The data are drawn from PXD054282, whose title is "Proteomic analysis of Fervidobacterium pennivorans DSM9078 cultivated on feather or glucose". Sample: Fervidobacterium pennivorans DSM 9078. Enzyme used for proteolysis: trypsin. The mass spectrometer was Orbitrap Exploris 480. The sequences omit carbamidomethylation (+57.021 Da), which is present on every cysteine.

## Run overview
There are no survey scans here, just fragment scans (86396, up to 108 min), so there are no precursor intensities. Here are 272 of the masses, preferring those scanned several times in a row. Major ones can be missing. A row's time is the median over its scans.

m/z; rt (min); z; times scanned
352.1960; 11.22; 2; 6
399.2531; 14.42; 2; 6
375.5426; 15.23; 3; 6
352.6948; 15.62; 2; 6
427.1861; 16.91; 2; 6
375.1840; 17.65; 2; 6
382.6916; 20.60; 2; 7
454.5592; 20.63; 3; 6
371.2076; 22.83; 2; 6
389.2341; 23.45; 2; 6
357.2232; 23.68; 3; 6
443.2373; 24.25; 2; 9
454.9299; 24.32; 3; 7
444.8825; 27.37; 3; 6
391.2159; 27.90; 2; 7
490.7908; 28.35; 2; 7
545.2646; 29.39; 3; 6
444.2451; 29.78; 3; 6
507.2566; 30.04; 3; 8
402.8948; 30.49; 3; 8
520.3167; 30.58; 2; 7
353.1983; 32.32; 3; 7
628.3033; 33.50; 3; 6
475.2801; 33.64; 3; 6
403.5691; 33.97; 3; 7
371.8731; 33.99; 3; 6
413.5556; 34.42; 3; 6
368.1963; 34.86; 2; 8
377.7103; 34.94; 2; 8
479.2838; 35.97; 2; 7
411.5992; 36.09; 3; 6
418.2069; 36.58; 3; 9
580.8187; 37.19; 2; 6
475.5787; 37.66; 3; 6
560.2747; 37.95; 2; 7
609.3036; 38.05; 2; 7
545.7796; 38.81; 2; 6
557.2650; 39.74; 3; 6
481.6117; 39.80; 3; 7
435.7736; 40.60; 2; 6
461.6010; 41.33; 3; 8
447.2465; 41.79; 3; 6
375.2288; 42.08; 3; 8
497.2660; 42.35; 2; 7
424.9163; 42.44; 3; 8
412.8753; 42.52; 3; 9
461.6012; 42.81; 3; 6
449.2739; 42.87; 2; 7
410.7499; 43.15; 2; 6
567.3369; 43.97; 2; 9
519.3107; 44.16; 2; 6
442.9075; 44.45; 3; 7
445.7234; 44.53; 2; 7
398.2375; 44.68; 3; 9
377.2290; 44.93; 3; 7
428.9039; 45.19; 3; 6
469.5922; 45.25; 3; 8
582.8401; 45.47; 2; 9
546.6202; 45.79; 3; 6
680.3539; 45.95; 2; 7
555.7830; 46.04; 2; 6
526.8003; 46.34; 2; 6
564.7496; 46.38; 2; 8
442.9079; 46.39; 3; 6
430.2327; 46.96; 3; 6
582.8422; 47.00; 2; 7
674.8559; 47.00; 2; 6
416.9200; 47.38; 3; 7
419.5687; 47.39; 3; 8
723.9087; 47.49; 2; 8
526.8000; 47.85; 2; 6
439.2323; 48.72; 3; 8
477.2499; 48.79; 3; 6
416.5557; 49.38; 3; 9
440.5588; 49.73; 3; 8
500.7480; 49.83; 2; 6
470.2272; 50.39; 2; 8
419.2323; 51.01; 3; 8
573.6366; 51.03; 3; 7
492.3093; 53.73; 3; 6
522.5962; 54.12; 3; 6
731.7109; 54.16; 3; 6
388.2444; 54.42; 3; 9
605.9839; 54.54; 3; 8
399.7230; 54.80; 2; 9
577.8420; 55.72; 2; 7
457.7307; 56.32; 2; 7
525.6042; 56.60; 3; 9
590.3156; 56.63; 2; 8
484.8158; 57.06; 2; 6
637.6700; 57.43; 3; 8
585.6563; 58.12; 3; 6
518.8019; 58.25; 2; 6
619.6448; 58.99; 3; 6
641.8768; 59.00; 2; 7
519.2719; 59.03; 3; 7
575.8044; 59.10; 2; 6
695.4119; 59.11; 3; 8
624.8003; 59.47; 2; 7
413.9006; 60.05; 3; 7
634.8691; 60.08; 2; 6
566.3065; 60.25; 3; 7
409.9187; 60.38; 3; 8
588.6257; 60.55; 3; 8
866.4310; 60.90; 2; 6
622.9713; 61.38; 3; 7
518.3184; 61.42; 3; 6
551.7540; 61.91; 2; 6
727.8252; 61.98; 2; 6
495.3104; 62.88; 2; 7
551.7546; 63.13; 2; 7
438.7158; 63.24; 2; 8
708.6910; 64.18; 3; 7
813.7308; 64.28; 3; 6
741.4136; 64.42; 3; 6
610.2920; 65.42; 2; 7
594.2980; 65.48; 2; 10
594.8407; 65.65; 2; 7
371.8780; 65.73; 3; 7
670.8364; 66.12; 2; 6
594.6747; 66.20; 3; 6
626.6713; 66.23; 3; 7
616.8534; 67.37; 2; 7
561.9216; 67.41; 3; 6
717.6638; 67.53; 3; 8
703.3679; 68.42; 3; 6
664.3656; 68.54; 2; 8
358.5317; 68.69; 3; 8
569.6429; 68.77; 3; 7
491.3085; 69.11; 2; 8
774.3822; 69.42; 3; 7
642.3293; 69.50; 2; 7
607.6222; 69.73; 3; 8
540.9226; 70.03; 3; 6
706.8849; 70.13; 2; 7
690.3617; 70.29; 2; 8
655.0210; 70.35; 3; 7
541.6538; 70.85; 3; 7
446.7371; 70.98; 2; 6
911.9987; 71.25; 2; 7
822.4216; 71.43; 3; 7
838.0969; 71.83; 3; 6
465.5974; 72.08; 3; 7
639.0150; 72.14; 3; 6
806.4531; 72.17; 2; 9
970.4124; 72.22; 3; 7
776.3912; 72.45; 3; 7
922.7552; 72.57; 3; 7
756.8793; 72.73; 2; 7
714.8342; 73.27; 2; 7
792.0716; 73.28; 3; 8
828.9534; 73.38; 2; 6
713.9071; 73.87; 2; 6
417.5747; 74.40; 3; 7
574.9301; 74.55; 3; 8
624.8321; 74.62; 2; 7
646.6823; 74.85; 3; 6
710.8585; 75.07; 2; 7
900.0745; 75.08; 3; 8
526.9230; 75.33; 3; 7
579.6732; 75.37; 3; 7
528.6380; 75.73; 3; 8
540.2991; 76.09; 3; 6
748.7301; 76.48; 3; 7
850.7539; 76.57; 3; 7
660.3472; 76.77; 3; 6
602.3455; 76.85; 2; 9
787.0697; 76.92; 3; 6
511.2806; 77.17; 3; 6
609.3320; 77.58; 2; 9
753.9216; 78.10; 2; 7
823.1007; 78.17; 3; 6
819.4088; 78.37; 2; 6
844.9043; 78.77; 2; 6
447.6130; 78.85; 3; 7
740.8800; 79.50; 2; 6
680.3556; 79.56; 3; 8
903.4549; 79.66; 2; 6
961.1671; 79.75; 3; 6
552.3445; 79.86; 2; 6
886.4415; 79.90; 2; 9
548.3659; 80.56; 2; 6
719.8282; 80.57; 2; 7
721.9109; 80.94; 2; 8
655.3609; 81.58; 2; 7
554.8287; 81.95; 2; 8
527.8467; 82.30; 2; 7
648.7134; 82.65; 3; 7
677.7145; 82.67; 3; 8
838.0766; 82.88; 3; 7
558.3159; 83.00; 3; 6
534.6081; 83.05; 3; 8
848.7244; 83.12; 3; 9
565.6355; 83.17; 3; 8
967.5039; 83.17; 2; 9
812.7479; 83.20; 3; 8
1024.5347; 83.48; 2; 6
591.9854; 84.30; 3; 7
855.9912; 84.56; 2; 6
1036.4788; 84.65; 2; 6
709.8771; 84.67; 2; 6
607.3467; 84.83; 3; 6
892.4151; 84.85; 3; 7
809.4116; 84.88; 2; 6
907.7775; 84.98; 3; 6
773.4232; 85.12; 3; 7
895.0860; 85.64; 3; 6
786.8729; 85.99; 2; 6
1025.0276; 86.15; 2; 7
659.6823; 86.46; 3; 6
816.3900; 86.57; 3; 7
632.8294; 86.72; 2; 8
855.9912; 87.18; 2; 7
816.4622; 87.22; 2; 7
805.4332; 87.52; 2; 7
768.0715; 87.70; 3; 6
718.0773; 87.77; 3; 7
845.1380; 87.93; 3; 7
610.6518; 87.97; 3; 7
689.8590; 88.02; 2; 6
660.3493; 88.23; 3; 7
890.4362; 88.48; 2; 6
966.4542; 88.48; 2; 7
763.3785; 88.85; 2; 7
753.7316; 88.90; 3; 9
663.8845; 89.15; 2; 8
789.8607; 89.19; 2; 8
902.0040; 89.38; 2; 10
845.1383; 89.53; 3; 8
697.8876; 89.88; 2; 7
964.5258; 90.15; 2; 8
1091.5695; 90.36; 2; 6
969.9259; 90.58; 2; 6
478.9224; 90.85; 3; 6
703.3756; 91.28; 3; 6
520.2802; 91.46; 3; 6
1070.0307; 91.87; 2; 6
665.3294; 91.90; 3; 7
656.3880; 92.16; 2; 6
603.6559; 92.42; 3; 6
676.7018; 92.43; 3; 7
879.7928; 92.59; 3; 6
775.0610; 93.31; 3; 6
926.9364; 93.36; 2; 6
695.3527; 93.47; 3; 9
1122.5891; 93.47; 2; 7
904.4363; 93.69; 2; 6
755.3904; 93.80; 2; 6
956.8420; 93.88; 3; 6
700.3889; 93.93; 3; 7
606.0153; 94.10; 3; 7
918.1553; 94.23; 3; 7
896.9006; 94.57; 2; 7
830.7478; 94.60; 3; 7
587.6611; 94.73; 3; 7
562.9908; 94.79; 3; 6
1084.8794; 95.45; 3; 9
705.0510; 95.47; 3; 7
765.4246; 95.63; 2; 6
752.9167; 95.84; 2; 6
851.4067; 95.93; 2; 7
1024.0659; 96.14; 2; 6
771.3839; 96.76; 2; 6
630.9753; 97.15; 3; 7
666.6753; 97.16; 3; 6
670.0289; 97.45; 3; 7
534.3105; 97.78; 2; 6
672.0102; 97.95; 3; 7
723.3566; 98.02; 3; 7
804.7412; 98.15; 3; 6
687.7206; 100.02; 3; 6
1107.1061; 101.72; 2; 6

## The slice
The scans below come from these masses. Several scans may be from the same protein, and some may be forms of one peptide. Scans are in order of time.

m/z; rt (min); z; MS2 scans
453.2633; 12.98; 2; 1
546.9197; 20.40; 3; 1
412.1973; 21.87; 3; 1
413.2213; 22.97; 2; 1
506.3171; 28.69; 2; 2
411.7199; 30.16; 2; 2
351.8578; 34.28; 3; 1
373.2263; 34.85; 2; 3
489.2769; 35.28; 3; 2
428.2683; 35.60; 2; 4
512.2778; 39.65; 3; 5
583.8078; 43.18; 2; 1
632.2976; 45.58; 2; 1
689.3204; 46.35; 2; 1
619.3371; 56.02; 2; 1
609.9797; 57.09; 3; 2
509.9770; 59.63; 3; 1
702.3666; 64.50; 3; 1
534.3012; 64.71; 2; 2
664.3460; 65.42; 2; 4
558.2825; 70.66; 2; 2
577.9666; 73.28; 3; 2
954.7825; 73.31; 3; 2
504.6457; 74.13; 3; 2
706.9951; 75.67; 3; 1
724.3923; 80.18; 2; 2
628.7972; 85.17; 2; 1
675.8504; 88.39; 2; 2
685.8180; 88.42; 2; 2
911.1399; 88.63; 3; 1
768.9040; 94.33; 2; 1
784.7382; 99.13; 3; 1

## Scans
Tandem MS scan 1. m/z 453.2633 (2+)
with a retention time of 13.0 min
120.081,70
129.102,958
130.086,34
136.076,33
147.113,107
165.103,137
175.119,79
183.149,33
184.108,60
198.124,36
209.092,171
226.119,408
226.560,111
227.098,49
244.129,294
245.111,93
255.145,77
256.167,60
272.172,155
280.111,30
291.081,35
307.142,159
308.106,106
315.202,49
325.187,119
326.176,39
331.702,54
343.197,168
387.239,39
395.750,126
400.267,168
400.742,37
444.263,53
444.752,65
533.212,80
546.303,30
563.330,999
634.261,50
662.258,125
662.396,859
Peak labels: 175.12 = y1; 272.17 = y2; 400.27 = y3; 563.33 = y4; 662.40 = y5; 331.70 = y5++; 395.75 = y6++; 244.13 = b2; 343.20 = b3; 255.15 = y2-NH3; 546.30 = y4-NH3; 387.24 = y6-NH3++; 226.12 = b2-H2O; 325.19 = b3-H2O; 315.20 = a3; 444.26 = precursor-H2O++; 444.75 = precursor-NH3++; 136.08 = imm. Y
Putative peptide: DKVYKPR [very high]
Source protein: 2-oxoacid:ferredoxin oxidoreductase, gamma subunit (Ferpe_1136, H9UCJ4)

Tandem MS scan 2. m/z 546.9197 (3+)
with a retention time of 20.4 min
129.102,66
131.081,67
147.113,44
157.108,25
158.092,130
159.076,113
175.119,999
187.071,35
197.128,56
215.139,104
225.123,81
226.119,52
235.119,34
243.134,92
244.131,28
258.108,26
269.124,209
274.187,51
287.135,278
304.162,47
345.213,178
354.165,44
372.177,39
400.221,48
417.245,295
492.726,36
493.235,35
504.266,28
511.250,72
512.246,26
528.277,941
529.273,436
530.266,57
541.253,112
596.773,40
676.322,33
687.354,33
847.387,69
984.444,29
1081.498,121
Peak labels: 175.12 = y1; 274.19 = y2; 687.35 = y5; 847.39 = y6; 984.44 = y7; 492.73 = y7++; 1081.50 = y8; 541.25 = y8++; 676.32 = y11++; 159.08 = b2; 157.11 = y1-H2O; 158.09 = y1-NH3; 596.77 = y9-NH3++; 131.08 = a2; 258.11 = GEA internal
Putative peptide: TGEAAQPHCHFEVR [very high]
Source protein: Metalloendopeptidase-like membrane protein (Ferpe_0361, H9UAF8)

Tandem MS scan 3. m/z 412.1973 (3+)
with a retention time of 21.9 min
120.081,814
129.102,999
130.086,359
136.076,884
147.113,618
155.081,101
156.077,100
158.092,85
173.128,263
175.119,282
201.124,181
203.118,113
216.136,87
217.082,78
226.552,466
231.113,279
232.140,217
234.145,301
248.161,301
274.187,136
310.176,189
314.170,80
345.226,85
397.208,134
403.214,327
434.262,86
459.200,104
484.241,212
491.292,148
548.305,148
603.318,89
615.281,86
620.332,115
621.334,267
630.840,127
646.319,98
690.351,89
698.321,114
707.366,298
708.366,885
Peak labels: 147.11 = y1; 310.18 = y2; 397.21 = y3; 484.24 = y4; 615.28 = y5; 129.10 = y1-H2O; 130.09 = y1-NH3; 136.08 = imm. Y
Putative peptide: VKDYNMSSYK [high]
Source protein: Metalloendopeptidase-like membrane protein (Ferpe_0361, H9UAF8)

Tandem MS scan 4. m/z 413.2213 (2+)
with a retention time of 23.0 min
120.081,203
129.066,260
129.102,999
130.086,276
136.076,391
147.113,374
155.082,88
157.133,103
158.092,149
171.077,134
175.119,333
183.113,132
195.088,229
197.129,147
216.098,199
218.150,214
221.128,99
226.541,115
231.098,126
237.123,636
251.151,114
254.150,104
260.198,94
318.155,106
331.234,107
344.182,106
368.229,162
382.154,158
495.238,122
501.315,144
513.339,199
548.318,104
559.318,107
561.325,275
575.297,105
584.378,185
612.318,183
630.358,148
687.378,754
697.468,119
Peak labels: 147.11 = y1; 218.15 = y2; 331.23 = y3; 561.33 = y5; 129.10 = y1-H2O; 130.09 = y1-NH3; 237.12 = a2; 344.18 = TEL internal; 136.08 = imm. Y
Putative peptide: TYTELAK [high]
Source protein: Metalloendopeptidase-like membrane protein (Ferpe_0361, H9UAF8)

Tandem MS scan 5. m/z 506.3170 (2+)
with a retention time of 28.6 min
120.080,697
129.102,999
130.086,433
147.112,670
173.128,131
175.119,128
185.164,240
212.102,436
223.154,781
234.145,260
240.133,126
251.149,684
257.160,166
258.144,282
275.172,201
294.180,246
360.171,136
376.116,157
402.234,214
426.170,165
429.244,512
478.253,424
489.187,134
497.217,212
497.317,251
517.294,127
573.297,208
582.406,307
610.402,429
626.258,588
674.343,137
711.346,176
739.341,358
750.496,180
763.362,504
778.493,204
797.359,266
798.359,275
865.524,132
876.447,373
Peak labels: 147.11 = y1; 234.15 = y2; 402.23 = y4; 497.32 = b4; 610.40 = b5; 778.49 = b7; 865.52 = b8; 129.10 = y1-H2O; 130.09 = y1-NH3; 582.41 = a5; 750.50 = a7
Putative peptide: RIINIPASK [very high]
Source protein: 2-oxoacid:ferredoxin oxidoreductase, gamma subunit (Ferpe_1136, H9UCJ4)
Apparently also in the isolation window: HLMDELQK (2+, m/z 507.26): 251.15 = b2; 275.17 = y2; 497.22 = b4; 517.29 = y4; 626.26 = b5; 739.34 = b6; 763.36 = y6; 876.45 = y7

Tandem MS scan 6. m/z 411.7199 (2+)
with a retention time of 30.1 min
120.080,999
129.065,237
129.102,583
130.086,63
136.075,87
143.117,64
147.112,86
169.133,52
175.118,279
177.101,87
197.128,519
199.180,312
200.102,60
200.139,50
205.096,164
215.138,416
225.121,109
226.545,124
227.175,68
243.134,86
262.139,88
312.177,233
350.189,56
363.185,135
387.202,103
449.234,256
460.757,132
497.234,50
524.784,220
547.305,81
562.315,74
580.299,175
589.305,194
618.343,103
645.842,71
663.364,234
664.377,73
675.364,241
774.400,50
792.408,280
Peak labels: 147.11 = y1; 262.14 = y2; 363.19 = y3; 547.31 = y5; 618.34 = y6; 675.36 = y7; 205.10 = b2; 129.10 = y1-H2O; 130.09 = y1-NH3; 177.10 = a2; 200.10 = GAA internal; 120.08 = imm. F
Putative peptide: FGAALTDK [very high]
Source protein: 2-oxoacid:ferredoxin oxidoreductase, gamma subunit (Ferpe_1136, H9UCJ4)

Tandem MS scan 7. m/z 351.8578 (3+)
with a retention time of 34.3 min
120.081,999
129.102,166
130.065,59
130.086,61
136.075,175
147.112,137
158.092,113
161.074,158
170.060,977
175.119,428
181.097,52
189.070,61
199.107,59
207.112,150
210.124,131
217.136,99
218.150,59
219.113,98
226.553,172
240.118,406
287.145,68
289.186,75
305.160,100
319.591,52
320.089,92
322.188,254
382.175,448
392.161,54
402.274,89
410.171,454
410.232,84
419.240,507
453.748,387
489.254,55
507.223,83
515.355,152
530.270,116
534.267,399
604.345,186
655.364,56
Peak labels: 175.12 = y1; 410.23 = y6++; 453.75 = y7++; 382.18 = b3; 158.09 = y1-NH3; 655.36 = y5-NH3; 207.11 = a2; 120.08 = imm. F
Putative peptide: FSFNVQRR [high]
Source protein: Metalloendopeptidase-like membrane protein (Ferpe_0361, H9UAF8)

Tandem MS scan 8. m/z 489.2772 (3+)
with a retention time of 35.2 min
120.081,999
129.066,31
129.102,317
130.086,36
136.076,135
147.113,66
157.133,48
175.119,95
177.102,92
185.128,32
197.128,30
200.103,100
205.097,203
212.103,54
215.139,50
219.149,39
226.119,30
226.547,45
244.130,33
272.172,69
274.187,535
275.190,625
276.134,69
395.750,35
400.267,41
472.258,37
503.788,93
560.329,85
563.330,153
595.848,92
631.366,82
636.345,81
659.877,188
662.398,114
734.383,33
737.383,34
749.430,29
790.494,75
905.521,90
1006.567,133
Compared with scan 1, the neutral mass is about 560.30 Da heavier. Shared peaks include that scan's y1, y2, y3, y4, y5 and y6++.
Peak labels: 175.12 = y1; 272.17 = y2; 400.27 = y3; 563.33 = y4; 662.40 = y5; 790.49 = y6; 395.75 = y6++; 905.52 = y7; 1006.57 = y8; 503.79 = y8++; 560.33 = y9++; 595.85 = y10++; 631.37 = y11++; 659.88 = y12++; 205.10 = b2; 276.13 = b3; 177.10 = a2; 129.07 = GA internal; 157.13 = AL-CO internal; 185.13 = AL internal; 197.13 = LT-H2O internal; 200.10 = GAA internal; 215.14 = LT internal; 244.13 = DK internal; 120.08 = imm. F; 136.08 = imm. Y
Putative peptide: FGAALTDKVYKPR [very high]
Source protein: 2-oxoacid:ferredoxin oxidoreductase, gamma subunit (Ferpe_1136, H9UCJ4)

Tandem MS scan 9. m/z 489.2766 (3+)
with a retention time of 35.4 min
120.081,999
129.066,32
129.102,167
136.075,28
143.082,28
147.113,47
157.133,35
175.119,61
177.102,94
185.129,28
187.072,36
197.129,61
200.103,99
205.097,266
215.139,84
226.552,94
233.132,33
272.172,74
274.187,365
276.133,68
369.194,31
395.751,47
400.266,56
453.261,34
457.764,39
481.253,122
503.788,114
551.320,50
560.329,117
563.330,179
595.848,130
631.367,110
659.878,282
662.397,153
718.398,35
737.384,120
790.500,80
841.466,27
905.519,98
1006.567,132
The same precursor as scan 8 and at about the same time. Recurring here: that scan's y6++, y7, y8, y8++, y9++, y10++, y11++ and y12++.
Peak labels: 175.12 = y1; 272.17 = y2; 400.27 = y3; 563.33 = y4; 662.40 = y5; 790.50 = y6; 395.75 = y6++; 905.52 = y7; 453.26 = y7++; 1006.57 = y8; 503.79 = y8++; 560.33 = y9++; 595.85 = y10++; 631.37 = y11++; 659.88 = y12++; 205.10 = b2; 276.13 = b3; 551.32 = y9-H2O++; 177.10 = a2; 129.07 = GA internal; 143.08 = AA internal; 157.13 = AL-CO internal; 185.13 = AL internal; 197.13 = LT-H2O internal; 200.10 = GAA internal; 215.14 = LT internal; 120.08 = imm. F; 136.08 = imm. Y
Putative peptide: FGAALTDKVYKPR [very high]
Source protein: 2-oxoacid:ferredoxin oxidoreductase, gamma subunit (Ferpe_1136, H9UCJ4)

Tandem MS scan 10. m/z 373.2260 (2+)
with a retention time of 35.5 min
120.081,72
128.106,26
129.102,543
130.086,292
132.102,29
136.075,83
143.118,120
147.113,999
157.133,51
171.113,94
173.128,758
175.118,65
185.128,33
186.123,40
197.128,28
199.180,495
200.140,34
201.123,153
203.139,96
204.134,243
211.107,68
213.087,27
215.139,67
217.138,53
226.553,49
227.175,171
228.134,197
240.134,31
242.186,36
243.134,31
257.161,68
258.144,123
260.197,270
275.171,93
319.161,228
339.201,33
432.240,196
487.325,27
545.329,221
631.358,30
Peak labels: 147.11 = y1; 204.13 = y2; 319.16 = y3; 545.33 = y5; 201.12 = b2; 129.10 = y1-H2O; 130.09 = y1-NH3; 186.12 = y2-H2O; 173.13 = a2; 199.18 = LI-CO internal; 227.18 = LI internal
Putative peptide: SLIIDGK [low]; or SIILDGK [low]
Source protein: Metalloendopeptidase-like membrane protein (Ferpe_0361, H9UAF8)

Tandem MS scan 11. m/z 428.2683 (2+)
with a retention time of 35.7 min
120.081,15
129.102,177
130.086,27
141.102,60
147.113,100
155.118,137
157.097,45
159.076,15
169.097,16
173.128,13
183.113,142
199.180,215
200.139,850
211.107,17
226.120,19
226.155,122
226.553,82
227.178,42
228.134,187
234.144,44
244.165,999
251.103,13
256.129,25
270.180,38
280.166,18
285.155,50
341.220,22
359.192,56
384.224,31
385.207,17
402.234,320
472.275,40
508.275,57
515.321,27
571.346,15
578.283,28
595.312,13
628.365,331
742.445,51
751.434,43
Compared with scan 5, the neutral mass is about 156.10 Da lighter. Shared peaks include scan 5's y1, y2 and y4. Moved by the same mass: scan 5's b4 to 341.22 (b3 here).
Peak labels: 147.11 = y1; 234.14 = y2; 402.23 = y4; 515.32 = y5; 742.45 = y7; 227.18 = b2; 341.22 = b3; 129.10 = y1-H2O; 130.09 = y1-NH3; 384.22 = y4-H2O; 385.21 = y4-NH3; 199.18 = a2
Putative peptide: IINIPASK [very high]
Source protein: 2-oxoacid:ferredoxin oxidoreductase, gamma subunit (Ferpe_1136, H9UCJ4)
Apparently also in the isolation window: NIGVIDPK (2+, m/z 428.25): 228.13 = b2; 244.17 = y2; 285.16 = b3; 359.19 = y3; 472.28 = y4; 571.35 = y5; 628.37 = y6

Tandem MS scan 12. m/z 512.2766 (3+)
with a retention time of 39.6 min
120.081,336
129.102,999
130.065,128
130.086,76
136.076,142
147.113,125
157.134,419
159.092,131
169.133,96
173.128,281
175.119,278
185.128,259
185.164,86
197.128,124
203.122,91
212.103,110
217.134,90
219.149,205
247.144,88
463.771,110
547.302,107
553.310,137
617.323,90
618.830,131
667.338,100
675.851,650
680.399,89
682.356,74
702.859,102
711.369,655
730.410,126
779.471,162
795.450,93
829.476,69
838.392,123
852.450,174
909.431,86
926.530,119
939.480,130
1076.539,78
Peak labels: 175.12 = y1; 553.31 = y9++; 618.83 = y10++; 675.85 = y11++; 711.37 = y12++; 185.13 = b2; 667.34 = y11-NH3++; 702.86 = y12-NH3++; 939.48 = b8-H2O; 157.13 = a2; 120.08 = imm. F
Putative peptide: LANMLREEFGAKR [high]
Source protein: Metalloendopeptidase-like membrane protein (Ferpe_0361, H9UAF8)

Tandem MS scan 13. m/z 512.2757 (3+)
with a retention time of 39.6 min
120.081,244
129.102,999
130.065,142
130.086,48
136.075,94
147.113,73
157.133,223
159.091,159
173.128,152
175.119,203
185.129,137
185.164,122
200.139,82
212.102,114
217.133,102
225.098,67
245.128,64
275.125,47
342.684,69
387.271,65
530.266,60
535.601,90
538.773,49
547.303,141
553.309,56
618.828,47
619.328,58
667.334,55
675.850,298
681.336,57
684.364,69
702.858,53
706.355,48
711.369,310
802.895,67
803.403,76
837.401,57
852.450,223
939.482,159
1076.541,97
Same precursor as scan 12 and at about the same time. The peaks in common include scan 12's b2, y1, y9++, y10++, y11++ and y12++.
Peak labels: 175.12 = y1; 553.31 = y9++; 618.83 = y10++; 675.85 = y11++; 711.37 = y12++; 185.13 = b2; 667.33 = y11-NH3++; 702.86 = y12-NH3++; 157.13 = a2; 120.08 = imm. F; 619.33 = y10++ 13C
Putative peptide: LANMLREEFGAKR [high]
Source protein: Metalloendopeptidase-like membrane protein (Ferpe_0361, H9UAF8)

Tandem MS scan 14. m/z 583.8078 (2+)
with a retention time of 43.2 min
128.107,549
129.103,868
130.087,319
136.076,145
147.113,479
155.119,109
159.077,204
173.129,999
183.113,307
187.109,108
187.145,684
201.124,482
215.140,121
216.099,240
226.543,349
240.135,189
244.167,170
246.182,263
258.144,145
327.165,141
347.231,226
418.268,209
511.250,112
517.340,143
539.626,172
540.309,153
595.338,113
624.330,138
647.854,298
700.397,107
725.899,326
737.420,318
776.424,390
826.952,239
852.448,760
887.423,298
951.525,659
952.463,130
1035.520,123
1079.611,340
Peak labels: 147.11 = y1; 511.25 = y5; 624.33 = y6; 852.45 = y8; 187.11 = b2; 258.14 = b3; 129.10 = y1-H2O; 130.09 = y1-NH3; 240.14 = b3-H2O; 136.08 = imm. Y
Putative peptide: VSAGEVIGYSGK [very high]
Source protein: Metalloendopeptidase-like membrane protein (Ferpe_0361, H9UAF8)
Apparently also in the isolation window: VTTGVSQKVDGYVATVK (3+, m/z 584.66): 201.12 = b2; 246.18 = y2; 347.23 = y3; 418.27 = y4; 737.42 = y7; 1079.61 = y10

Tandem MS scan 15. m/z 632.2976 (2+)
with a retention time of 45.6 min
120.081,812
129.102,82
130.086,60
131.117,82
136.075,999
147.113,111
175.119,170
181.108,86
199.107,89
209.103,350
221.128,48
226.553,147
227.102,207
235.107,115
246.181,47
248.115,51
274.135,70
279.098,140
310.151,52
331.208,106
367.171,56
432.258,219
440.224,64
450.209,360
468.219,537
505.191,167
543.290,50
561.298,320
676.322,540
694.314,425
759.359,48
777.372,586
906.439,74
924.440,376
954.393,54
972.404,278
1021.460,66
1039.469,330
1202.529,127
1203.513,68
Peak labels: -
Putative peptide: no confident match

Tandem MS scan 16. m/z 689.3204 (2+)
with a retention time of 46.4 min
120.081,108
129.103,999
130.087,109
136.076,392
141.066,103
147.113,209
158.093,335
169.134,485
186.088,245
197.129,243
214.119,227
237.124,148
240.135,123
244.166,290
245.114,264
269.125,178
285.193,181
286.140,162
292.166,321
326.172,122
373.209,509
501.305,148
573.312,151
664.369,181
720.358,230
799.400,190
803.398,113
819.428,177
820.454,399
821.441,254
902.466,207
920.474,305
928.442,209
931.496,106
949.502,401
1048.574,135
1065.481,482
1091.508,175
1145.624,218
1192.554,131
Peak labels: 147.11 = y1; 244.17 = y2; 799.40 = y7; 928.44 = y8; 1091.51 = y9; 1192.55 = y10; 186.09 = b2; 129.10 = y1-H2O; 130.09 = y1-NH3; 269.13 = b3-H2O; 158.09 = a2; 120.08 = imm. F; 136.08 = imm. Y
Putative peptide: NATYEFSGTYPK [very high]
Source protein: Metalloendopeptidase-like membrane protein (Ferpe_0361, H9UAF8)

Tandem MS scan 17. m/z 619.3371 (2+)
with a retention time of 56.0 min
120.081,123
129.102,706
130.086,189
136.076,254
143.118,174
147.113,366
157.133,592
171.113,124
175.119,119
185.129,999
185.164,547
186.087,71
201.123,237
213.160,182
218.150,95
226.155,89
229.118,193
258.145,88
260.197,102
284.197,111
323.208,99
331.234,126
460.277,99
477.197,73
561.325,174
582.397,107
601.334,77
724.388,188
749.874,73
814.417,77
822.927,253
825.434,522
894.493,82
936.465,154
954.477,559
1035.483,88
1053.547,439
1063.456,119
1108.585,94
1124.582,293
Relative to scan 4, the neutral mass is about 412.23 Da heavier. Recurring here: scan 4's y1, y2, y3 and y5.
Peak labels: 147.11 = y1; 218.15 = y2; 331.23 = y3; 460.28 = y4; 561.33 = y5; 724.39 = y6; 825.43 = y7; 954.48 = y8; 1053.55 = y9; 1124.58 = y10; 185.13 = b2; 284.20 = b3; 129.10 = y1-H2O; 130.09 = y1-NH3; 201.12 = y2-NH3; 936.47 = y8-H2O; 157.13 = a2; 143.12 = AV-CO internal; 171.11 = AV internal; 229.12 = VE internal; 136.08 = imm. Y
Putative peptide: IAVETYTELAK [very high]
Source protein: Metalloendopeptidase-like membrane protein (Ferpe_0361, H9UAF8)

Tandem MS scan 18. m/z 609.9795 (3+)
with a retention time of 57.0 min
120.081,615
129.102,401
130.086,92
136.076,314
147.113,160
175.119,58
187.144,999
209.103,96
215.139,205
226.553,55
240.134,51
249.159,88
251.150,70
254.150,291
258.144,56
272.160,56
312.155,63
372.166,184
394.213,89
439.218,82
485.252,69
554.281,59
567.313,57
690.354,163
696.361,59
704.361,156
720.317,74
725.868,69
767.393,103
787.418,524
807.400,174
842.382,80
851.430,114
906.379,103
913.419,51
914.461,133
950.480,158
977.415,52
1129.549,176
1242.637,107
Peak labels: 147.11 = y1; 439.22 = y3; 567.31 = y4; 696.36 = y5; 767.39 = y6; 1129.55 = y9; 1242.64 = y10; 690.35 = y11++; 725.87 = y12++; 807.40 = y13++; 215.14 = b2; 129.10 = y1-H2O; 130.09 = y1-NH3; 258.14 = y2-H2O; 187.14 = a2; 914.46 = precursor++; 209.10 = AH internal; 251.15 = HL internal; 372.17 = YAH internal; 485.25 = LYAH internal; 120.08 = imm. F; 136.08 = imm. Y
Putative peptide: TLYAHLSQFAEKYEK [very high]
Source protein: Metalloendopeptidase-like membrane protein (Ferpe_0361, H9UAF8)
Apparently also in the isolation window: KFLEDAFAGESMAHM[+15.9949]K (3+, m/z 609.95): 704.36 = b6; 720.32 = y6; 851.43 = b7; 906.38 = y8; 977.42 = y9

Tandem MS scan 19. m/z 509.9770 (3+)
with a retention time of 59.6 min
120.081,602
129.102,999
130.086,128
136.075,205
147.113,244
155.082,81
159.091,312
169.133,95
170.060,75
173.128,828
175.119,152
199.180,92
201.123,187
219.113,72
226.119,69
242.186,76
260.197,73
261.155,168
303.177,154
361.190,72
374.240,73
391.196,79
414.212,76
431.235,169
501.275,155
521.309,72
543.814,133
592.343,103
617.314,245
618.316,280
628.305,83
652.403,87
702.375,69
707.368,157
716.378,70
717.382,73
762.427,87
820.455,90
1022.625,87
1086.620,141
Peak labels: 147.11 = y1; 260.20 = y2; 1086.62 = y9; 543.81 = y9++; 201.12 = b2; 129.10 = y1-H2O; 130.09 = y1-NH3; 242.19 = y2-H2O; 1022.63 = y9-CH4SO; 173.13 = a2
Putative peptide: SLLKPVQM[+15.9949]EIILK [high]
Source protein: Metalloendopeptidase-like membrane protein (Ferpe_0361, H9UAF8)
Apparently also in the isolation window: QALDAFLNK (2+, m/z 510.28): 261.16 = y2; 374.24 = y3; 521.31 = y4; 592.34 = y5; 707.37 = y6; 820.46 = y7

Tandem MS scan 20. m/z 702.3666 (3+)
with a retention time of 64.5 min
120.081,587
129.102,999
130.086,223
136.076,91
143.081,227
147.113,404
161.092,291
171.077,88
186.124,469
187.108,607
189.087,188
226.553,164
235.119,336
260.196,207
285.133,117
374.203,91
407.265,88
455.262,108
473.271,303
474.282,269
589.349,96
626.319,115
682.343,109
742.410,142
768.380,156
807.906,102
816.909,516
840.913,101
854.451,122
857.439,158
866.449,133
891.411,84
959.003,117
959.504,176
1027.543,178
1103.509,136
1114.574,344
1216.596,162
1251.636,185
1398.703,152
Peak labels: 147.11 = y1; 260.20 = y2; 407.27 = y3; 742.41 = y6; 857.44 = y7; 1027.54 = y9; 1114.57 = y10; 1251.64 = y11; 626.32 = y11++; 1398.70 = y12; 768.38 = y13++; 816.91 = y14++; 866.45 = y15++; 959.00 = y17++; 189.09 = b2; 374.20 = b4; 473.27 = b5; 854.45 = b8; 682.34 = b13++; 129.10 = y1-H2O; 130.09 = y1-NH3; 807.91 = y14-H2O++; 171.08 = b2-H2O; 455.26 = b5-H2O; 840.91 = b16-H2O++; 161.09 = a2; 186.12 = GK internal; 235.12 = PH internal; 285.13 = HF internal; 120.08 = imm. F; 959.50 = y17++ 13C
Putative peptide: STGKVPHFHSGIDFSTFLK [very high]
Source protein: Metalloendopeptidase-like membrane protein (Ferpe_0361, H9UAF8)

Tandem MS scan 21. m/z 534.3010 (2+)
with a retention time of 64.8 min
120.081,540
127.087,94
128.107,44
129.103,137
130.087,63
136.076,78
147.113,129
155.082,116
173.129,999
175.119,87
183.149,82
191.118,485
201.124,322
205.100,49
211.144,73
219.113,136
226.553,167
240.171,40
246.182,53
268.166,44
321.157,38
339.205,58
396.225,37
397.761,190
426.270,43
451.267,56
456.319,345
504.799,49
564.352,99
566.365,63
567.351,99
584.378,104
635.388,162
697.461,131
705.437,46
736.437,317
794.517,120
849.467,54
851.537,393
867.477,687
Peak labels: 175.12 = y1; 451.27 = y3; 564.35 = y4; 635.39 = y5; 736.44 = y6; 867.48 = y7; 201.12 = b2; 321.16 = y2-NH3; 849.47 = y7-H2O; 173.13 = a2; 136.08 = imm. Y
Putative peptide: TVMTALIYR [very high]
Source protein: Metalloendopeptidase-like membrane protein (Ferpe_0361, H9UAF8)

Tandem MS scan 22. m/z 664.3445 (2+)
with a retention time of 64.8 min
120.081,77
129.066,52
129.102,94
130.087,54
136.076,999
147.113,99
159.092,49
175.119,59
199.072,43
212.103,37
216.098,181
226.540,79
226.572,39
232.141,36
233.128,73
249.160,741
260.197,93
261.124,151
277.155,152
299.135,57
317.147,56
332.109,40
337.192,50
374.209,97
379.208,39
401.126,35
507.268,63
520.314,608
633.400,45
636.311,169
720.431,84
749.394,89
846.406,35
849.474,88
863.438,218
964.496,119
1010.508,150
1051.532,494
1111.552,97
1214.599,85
Peak labels: 147.11 = y1; 260.20 = y2; 520.31 = y4; 633.40 = y5; 720.43 = y6; 849.47 = y7; 964.50 = y8; 1051.53 = y9; 1214.60 = y10; 277.16 = b2; 129.10 = y1-H2O; 130.09 = y1-NH3; 249.16 = a2; 233.13 = PY-CO internal; 261.12 = PY internal; 332.11 = SDE internal; 374.21 = LPY internal; 136.08 = imm. Y
Putative peptide: LYSDESLPYIK [very high]
Source protein: Metalloendopeptidase-like membrane protein (Ferpe_0361, H9UAF8)

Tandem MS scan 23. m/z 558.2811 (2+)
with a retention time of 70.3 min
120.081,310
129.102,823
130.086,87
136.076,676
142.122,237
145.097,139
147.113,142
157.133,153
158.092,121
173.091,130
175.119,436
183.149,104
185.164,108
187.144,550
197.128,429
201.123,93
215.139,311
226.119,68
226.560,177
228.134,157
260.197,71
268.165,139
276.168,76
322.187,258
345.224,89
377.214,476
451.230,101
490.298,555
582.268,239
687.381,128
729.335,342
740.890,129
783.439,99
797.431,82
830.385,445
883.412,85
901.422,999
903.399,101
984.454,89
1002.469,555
Peak labels: 175.12 = y1; 322.19 = y2; 451.23 = y3; 582.27 = y4; 729.34 = y5; 830.39 = y6; 901.42 = y7; 1002.47 = y8; 215.14 = b2; 158.09 = y1-NH3; 883.41 = y7-H2O; 984.45 = y8-H2O; 197.13 = b2-H2O; 268.17 = b3-H2O; 187.14 = a2; 145.10 = TA-CO internal; 173.09 = TA internal; 120.08 = imm. F
Putative peptide: ITATFMEFR [very high]
Source protein: Metalloendopeptidase-like membrane protein (Ferpe_0361, H9UAF8)

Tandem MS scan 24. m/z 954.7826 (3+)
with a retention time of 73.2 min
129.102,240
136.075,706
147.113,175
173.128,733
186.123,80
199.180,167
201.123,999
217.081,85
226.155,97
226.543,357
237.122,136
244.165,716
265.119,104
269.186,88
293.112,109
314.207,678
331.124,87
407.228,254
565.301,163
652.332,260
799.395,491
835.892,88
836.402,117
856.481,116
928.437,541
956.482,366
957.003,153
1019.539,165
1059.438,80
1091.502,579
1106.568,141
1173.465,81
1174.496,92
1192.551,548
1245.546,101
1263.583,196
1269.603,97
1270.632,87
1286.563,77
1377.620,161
Against scan 16, this peptide measures about 1484.70 Da heavier. Recurring here: that scan's y1, y2, y7, y8, y9 and y10.
Peak labels: 147.11 = y1; 244.17 = y2; 407.23 = y3; 565.30 = y5; 652.33 = y6; 799.40 = y7; 928.44 = y8; 1091.50 = y9; 1192.55 = y10; 1263.58 = y11; 1377.62 = y12; 201.12 = b2; 314.21 = b3; 856.48 = b8; 1019.54 = b9; 1106.57 = b10; 835.89 = b15++; 129.10 = y1-H2O; 226.16 = y2-H2O; 1059.44 = y18-H2O++; 173.13 = a2; 186.12 = GK internal; 217.08 = SE internal; 237.12 = TY-CO internal; 265.12 = TY internal; 293.11 = EY internal; 331.12 = SEN internal; 136.08 = imm. Y
Putative peptide: SLIIDGKEYSYSENATYEFSGTYPK [very high]
Source protein: Metalloendopeptidase-like membrane protein (Ferpe_0361, H9UAF8)

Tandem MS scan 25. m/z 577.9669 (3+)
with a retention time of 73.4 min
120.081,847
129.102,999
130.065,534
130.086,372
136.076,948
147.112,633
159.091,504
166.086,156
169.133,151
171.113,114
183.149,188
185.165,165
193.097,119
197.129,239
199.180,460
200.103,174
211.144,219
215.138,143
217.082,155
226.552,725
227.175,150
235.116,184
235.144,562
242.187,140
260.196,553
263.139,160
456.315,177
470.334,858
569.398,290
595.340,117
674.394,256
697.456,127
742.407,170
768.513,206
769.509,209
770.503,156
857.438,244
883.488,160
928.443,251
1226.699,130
Compared with scan 20, this peptide measures about 373.20 Da lighter. The peaks in common include that scan's y1, y2, y6 and y7.
Peak labels: 147.11 = y1; 260.20 = y2; 595.34 = y5; 742.41 = y6; 857.44 = y7; 197.13 = b2; 129.10 = y1-H2O; 130.09 = y1-NH3; 242.19 = y2-H2O; 169.13 = a2; 120.08 = imm. F
Putative peptide: VPHFHSGIDFSTFLK [high]
Source protein: Metalloendopeptidase-like membrane protein (Ferpe_0361, H9UAF8)

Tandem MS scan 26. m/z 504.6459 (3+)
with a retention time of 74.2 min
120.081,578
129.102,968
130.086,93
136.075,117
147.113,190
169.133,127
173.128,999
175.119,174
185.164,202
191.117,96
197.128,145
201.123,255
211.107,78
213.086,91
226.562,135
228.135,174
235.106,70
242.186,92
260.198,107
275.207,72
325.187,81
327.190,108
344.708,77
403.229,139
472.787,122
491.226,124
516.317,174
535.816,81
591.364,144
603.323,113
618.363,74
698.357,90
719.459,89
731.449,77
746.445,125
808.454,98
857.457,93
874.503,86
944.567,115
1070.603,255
Against scan 19, the neutral mass is about 15.99 Da lighter. Shared peaks include scan 19's b2, y1 and y2. Shifted by that mass, divided by the ion's charge: scan 19's y9++ to 535.82.
Peak labels: 147.11 = y1; 260.20 = y2; 746.45 = y6; 874.50 = y7; 535.82 = y9++; 201.12 = b2; 129.10 = y1-H2O; 130.09 = y1-NH3; 242.19 = y2-H2O; 173.13 = a2; 325.19 = PVQ internal; 698.36 = PVQMEI internal
Putative peptide: SLLKPVQMEIILK [very high]
Source protein: Metalloendopeptidase-like membrane protein (Ferpe_0361, H9UAF8)

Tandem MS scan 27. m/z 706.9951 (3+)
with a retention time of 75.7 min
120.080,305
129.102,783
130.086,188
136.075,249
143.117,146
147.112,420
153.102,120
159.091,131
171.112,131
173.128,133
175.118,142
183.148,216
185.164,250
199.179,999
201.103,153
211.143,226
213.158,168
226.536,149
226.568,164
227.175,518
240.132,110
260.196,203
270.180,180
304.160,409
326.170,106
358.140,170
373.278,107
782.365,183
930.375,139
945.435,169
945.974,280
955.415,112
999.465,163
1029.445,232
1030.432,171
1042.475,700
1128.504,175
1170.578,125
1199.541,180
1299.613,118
Peak labels: 175.12 = y1; 304.16 = y2; 782.37 = y6; 945.44 = y7; 1042.48 = y8; 1170.58 = y9; 1299.61 = y10; 211.14 = b2; 183.15 = a2; 358.14 = PME internal; 136.08 = imm. Y; 159.09 = imm. W
Putative peptide: LPMEYWEKPYSLYDER [high]
Source protein: Metalloendopeptidase-like membrane protein (Ferpe_0361, H9UAF8)

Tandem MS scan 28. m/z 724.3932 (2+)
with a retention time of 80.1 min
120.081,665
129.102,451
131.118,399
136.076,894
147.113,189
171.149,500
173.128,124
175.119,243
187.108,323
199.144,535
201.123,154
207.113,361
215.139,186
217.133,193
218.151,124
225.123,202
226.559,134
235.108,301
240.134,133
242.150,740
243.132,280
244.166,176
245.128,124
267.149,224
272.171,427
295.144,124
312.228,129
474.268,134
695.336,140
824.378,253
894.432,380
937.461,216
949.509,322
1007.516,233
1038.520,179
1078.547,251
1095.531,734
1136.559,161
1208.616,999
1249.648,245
Peak labels: 147.11 = y1; 474.27 = y5; 894.43 = y9; 1007.52 = y10; 1136.56 = y11; 1249.65 = y12; 199.14 = b2; 312.23 = b3; 129.10 = y1-H2O; 187.11 = y2-NH3; 171.15 = a2; 120.08 = imm. F
Putative peptide: VVLEISDAFGNVGK [high]
Source protein: Metalloendopeptidase-like membrane protein (Ferpe_0361, H9UAF8)
Apparently also in the isolation window: LQLGTLEEYVER (2+, m/z 725.38): 175.12 = y1; 242.15 = b2; 695.34 = y5; 824.38 = y6; 937.46 = y7; 1095.53 = y9; 1208.62 = y10

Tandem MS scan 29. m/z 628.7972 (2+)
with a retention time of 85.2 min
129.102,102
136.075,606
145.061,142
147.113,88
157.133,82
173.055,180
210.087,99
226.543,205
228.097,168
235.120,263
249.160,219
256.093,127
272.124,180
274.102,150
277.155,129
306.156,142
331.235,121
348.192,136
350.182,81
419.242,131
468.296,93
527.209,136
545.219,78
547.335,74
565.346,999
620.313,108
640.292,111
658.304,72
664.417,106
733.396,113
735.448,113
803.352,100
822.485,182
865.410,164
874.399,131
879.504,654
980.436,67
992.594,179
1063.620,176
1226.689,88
Peak labels: 147.11 = y1; 865.41 = y7; 980.44 = y8; 277.16 = b2; 129.10 = y1-H2O; 249.16 = a2; 136.08 = imm. Y
Putative peptide: IYDPMDFIDK [moderate]
Source protein: Metalloendopeptidase-like membrane protein (Ferpe_0361, H9UAF8), if the peptide is right

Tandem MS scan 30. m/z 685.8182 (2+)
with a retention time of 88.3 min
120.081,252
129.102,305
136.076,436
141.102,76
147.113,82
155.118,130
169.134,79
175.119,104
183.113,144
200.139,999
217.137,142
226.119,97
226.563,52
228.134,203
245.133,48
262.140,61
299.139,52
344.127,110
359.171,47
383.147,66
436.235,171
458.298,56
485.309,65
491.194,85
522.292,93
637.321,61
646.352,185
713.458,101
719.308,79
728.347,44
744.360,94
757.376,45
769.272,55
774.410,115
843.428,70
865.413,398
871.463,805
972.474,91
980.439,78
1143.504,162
Peak labels: 147.11 = y1; 262.14 = y2; 522.29 = y4; 637.32 = y5; 865.41 = y7; 980.44 = y8; 1143.50 = y9; 228.13 = b2; 129.10 = y1-H2O; 200.14 = a2; 344.13 = DPM internal; 491.19 = PMDF internal; 719.31 = PMDFID internal; 120.08 = imm. F; 136.08 = imm. Y
Putative peptide: NIYDPMDFIDK [very high]
Source protein: Metalloendopeptidase-like membrane protein (Ferpe_0361, H9UAF8)

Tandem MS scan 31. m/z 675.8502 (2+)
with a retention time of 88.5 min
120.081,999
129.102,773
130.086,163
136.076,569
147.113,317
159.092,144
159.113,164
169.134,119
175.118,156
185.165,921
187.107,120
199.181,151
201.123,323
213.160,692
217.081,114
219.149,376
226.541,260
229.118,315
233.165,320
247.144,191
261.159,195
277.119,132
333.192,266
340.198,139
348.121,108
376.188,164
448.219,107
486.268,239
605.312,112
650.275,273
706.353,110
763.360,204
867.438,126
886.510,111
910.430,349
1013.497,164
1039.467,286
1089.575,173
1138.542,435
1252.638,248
Peak labels: 147.11 = y1; 333.19 = y2; 448.22 = y3; 650.28 = y5; 763.36 = y6; 910.43 = y7; 1039.47 = y8; 1138.54 = y9; 213.16 = b2; 129.10 = y1-H2O; 130.09 = y1-NH3; 185.17 = a2; 201.12 = LS internal; 229.12 = VE internal; 233.17 = FL-CO internal; 261.16 = FL internal; 277.12 = EF internal; 376.19 = VEF internal; 120.08 = imm. F; 159.09 = imm. W
Putative peptide: IVVEFLSDDWK [very high]
Source protein: Metalloendopeptidase-like membrane protein (Ferpe_0361, H9UAF8)

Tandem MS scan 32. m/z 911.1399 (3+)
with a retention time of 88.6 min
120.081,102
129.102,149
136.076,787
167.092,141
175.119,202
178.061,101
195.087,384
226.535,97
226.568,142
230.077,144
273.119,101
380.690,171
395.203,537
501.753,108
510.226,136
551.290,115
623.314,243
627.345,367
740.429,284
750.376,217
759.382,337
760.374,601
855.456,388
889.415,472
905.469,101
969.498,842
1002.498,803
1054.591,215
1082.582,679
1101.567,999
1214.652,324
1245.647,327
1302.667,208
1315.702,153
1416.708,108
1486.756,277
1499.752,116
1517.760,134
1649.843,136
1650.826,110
Peak labels: 175.12 = y1; 395.20 = y3; 510.23 = y4; 623.31 = y5; 760.37 = y6; 380.69 = y6++; 889.42 = y7; 1002.50 = y8; 501.75 = y8++; 1101.57 = y9; 551.29 = y9++; 1214.65 = y10; 1315.70 = y11; 1486.76 = y13; 627.35 = b5; 740.43 = b6; 855.46 = b7; 969.50 = b8; 1082.58 = b9; 1245.65 = b10; 1302.67 = b11; 1416.71 = b12; 1517.76 = b13; 759.38 = b13++; 1499.75 = b13-H2O; 750.38 = b13-H2O++; 1054.59 = a9; 905.47 = precursor-NH3+++; 230.08 = DN internal; 273.12 = GNT internal; 136.08 = imm. Y
Putative peptide: RLEIDLDNIYGNTIVLEHLDGYR [very high]
Source protein: Metalloendopeptidase-like membrane protein (Ferpe_0361, H9UAF8)

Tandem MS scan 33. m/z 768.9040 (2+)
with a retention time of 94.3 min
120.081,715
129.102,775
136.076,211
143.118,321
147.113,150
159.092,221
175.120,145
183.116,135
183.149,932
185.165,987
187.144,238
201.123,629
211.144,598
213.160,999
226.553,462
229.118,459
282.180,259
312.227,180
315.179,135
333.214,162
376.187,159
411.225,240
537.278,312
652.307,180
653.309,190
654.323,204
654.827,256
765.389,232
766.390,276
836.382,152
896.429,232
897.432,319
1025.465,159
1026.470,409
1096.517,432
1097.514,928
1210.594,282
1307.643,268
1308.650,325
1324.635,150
Relative to scan 31, the neutral mass is about 186.11 Da heavier. The peaks in common include scan 31's b2. Moved by the same mass: scan 31's y1 to 333.21 (y3 here), y5 to 836.38 (y7 here), y7 to 1096.52 (y9 here), y9 to 1324.64 (y11 here).
Peak labels: 333.21 = y3; 836.38 = y7; 1096.52 = y9; 1324.64 = y11; 213.16 = b2; 312.23 = b3; 654.32 = y11-NH3++; 185.17 = a2; 376.19 = VEF internal; 120.08 = imm. F; 159.09 = imm. W; 654.83 = y11-NH3++ 13C
Putative peptide: IVVEFLSDDWKVS [low]
Source protein: Metalloendopeptidase-like membrane protein (Ferpe_0361, H9UAF8), if the peptide is right

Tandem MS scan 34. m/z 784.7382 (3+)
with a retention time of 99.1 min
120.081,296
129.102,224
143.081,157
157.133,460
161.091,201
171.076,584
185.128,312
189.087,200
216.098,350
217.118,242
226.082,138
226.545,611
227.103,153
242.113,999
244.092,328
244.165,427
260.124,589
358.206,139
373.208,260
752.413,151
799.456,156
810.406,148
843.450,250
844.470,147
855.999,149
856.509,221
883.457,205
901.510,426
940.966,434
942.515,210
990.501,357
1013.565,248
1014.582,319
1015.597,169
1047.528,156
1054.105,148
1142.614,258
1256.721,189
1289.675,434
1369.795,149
Peak labels: 244.17 = y2; 358.21 = y3; 843.45 = y7; 942.52 = y8; 1013.57 = y9; 1142.61 = y10; 1289.68 = y11; 752.41 = y13++; 883.46 = y15++; 940.97 = y16++; 990.50 = y17++; 189.09 = b2; 260.12 = b3; 373.21 = b4; 129.10 = y1-H2O; 171.08 = b2-H2O; 242.11 = b3-H2O; 810.41 = b15-H2O++; 161.09 = a2; 157.13 = AL-CO internal; 185.13 = AL internal; 120.08 = imm. F
Putative peptide: STALVDFDTLFEAVKEEVNPK [very high]
Source protein: 2-oxoacid:ferredoxin oxidoreductase, gamma subunit (Ferpe_1136, H9UCJ4)

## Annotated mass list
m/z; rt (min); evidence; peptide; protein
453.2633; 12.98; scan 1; DKVYKPR; 2-oxoacid:ferredoxin oxidoreductase, gamma subunit (H9UCJ4)
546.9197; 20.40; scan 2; TGEAAQPHCHFEVR; Metalloendopeptidase-like membrane protein (H9UAF8)
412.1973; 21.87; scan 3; VKDYNMSSYK; Metalloendopeptidase-like membrane protein (H9UAF8)
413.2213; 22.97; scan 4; TYTELAK; Metalloendopeptidase-like membrane protein (H9UAF8)
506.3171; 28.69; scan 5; RIINIPASK; 2-oxoacid:ferredoxin oxidoreductase, gamma subunit (H9UCJ4)
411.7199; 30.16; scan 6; FGAALTDK; 2-oxoacid:ferredoxin oxidoreductase, gamma subunit (H9UCJ4)
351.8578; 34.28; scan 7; FSFNVQRR; Metalloendopeptidase-like membrane protein (H9UAF8)
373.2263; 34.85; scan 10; SLIIDGK (I or L uncertain); Metalloendopeptidase-like membrane protein (H9UAF8)
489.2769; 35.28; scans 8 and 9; FGAALTDKVYKPR; 2-oxoacid:ferredoxin oxidoreductase, gamma subunit (H9UCJ4)
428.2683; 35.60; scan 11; IINIPASK; 2-oxoacid:ferredoxin oxidoreductase, gamma subunit (H9UCJ4)
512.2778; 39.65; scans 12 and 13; LANMLREEFGAKR; Metalloendopeptidase-like membrane protein (H9UAF8)
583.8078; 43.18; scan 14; VSAGEVIGYSGK; Metalloendopeptidase-like membrane protein (H9UAF8)
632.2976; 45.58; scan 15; unknown; -
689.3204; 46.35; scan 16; NATYEFSGTYPK; Metalloendopeptidase-like membrane protein (H9UAF8)
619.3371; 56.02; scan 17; IAVETYTELAK; Metalloendopeptidase-like membrane protein (H9UAF8)
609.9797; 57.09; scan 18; TLYAHLSQFAEKYEK; Metalloendopeptidase-like membrane protein (H9UAF8)
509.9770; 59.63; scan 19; SLLKPVQM[+15.9949]EIILK; Metalloendopeptidase-like membrane protein (H9UAF8)
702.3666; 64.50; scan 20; STGKVPHFHSGIDFSTFLK; Metalloendopeptidase-like membrane protein (H9UAF8)
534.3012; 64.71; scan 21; TVMTALIYR; Metalloendopeptidase-like membrane protein (H9UAF8)
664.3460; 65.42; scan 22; LYSDESLPYIK; Metalloendopeptidase-like membrane protein (H9UAF8)
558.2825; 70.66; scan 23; ITATFMEFR; Metalloendopeptidase-like membrane protein (H9UAF8)
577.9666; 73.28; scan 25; VPHFHSGIDFSTFLK; Metalloendopeptidase-like membrane protein (H9UAF8)
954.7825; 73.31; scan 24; SLIIDGKEYSYSENATYEFSGTYPK; Metalloendopeptidase-like membrane protein (H9UAF8)
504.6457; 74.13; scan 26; SLLKPVQMEIILK; Metalloendopeptidase-like membrane protein (H9UAF8)
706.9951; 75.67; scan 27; LPMEYWEKPYSLYDER; Metalloendopeptidase-like membrane protein (H9UAF8)
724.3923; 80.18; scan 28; VVLEISDAFGNVGK; Metalloendopeptidase-like membrane protein (H9UAF8)
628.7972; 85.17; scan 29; IYDPMDFIDK (uncertain); Metalloendopeptidase-like membrane protein (H9UAF8), if the peptide is right
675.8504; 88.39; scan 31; IVVEFLSDDWK; Metalloendopeptidase-like membrane protein (H9UAF8)
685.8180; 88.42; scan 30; NIYDPMDFIDK; Metalloendopeptidase-like membrane protein (H9UAF8)
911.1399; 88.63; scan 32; RLEIDLDNIYGNTIVLEHLDGYR; Metalloendopeptidase-like membrane protein (H9UAF8)
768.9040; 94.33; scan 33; IVVEFLSDDWKVS (uncertain); Metalloendopeptidase-like membrane protein (H9UAF8), if the peptide is right
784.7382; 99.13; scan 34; STALVDFDTLFEAVKEEVNPK; 2-oxoacid:ferredoxin oxidoreductase, gamma subunit (H9UCJ4)

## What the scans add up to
- Scans 1, 5, 6, 8, 9, 11 and 34: 6 peptides of 2-oxoacid:ferredoxin oxidoreductase, gamma subunit (Ferpe_1136, H9UCJ4). These scans cover residues 112-120, 143-163 and 174-186 of its 198 residues.
- Scans 2, 3, 4, 7, 10, 12, 13, 14, 16, 17, 18, 19, 20, 21, 22, 23, 24, 25, 26, 27, 28, 30, 31 and 32: 22 peptides of Metalloendopeptidase-like membrane protein (Ferpe_0361, H9UAF8). These scans cover residues 44-71, 86-173, 179-238, 263-287, 292-302 and 306-337 of its 337 residues. Scans 29 and 33 may belong here too.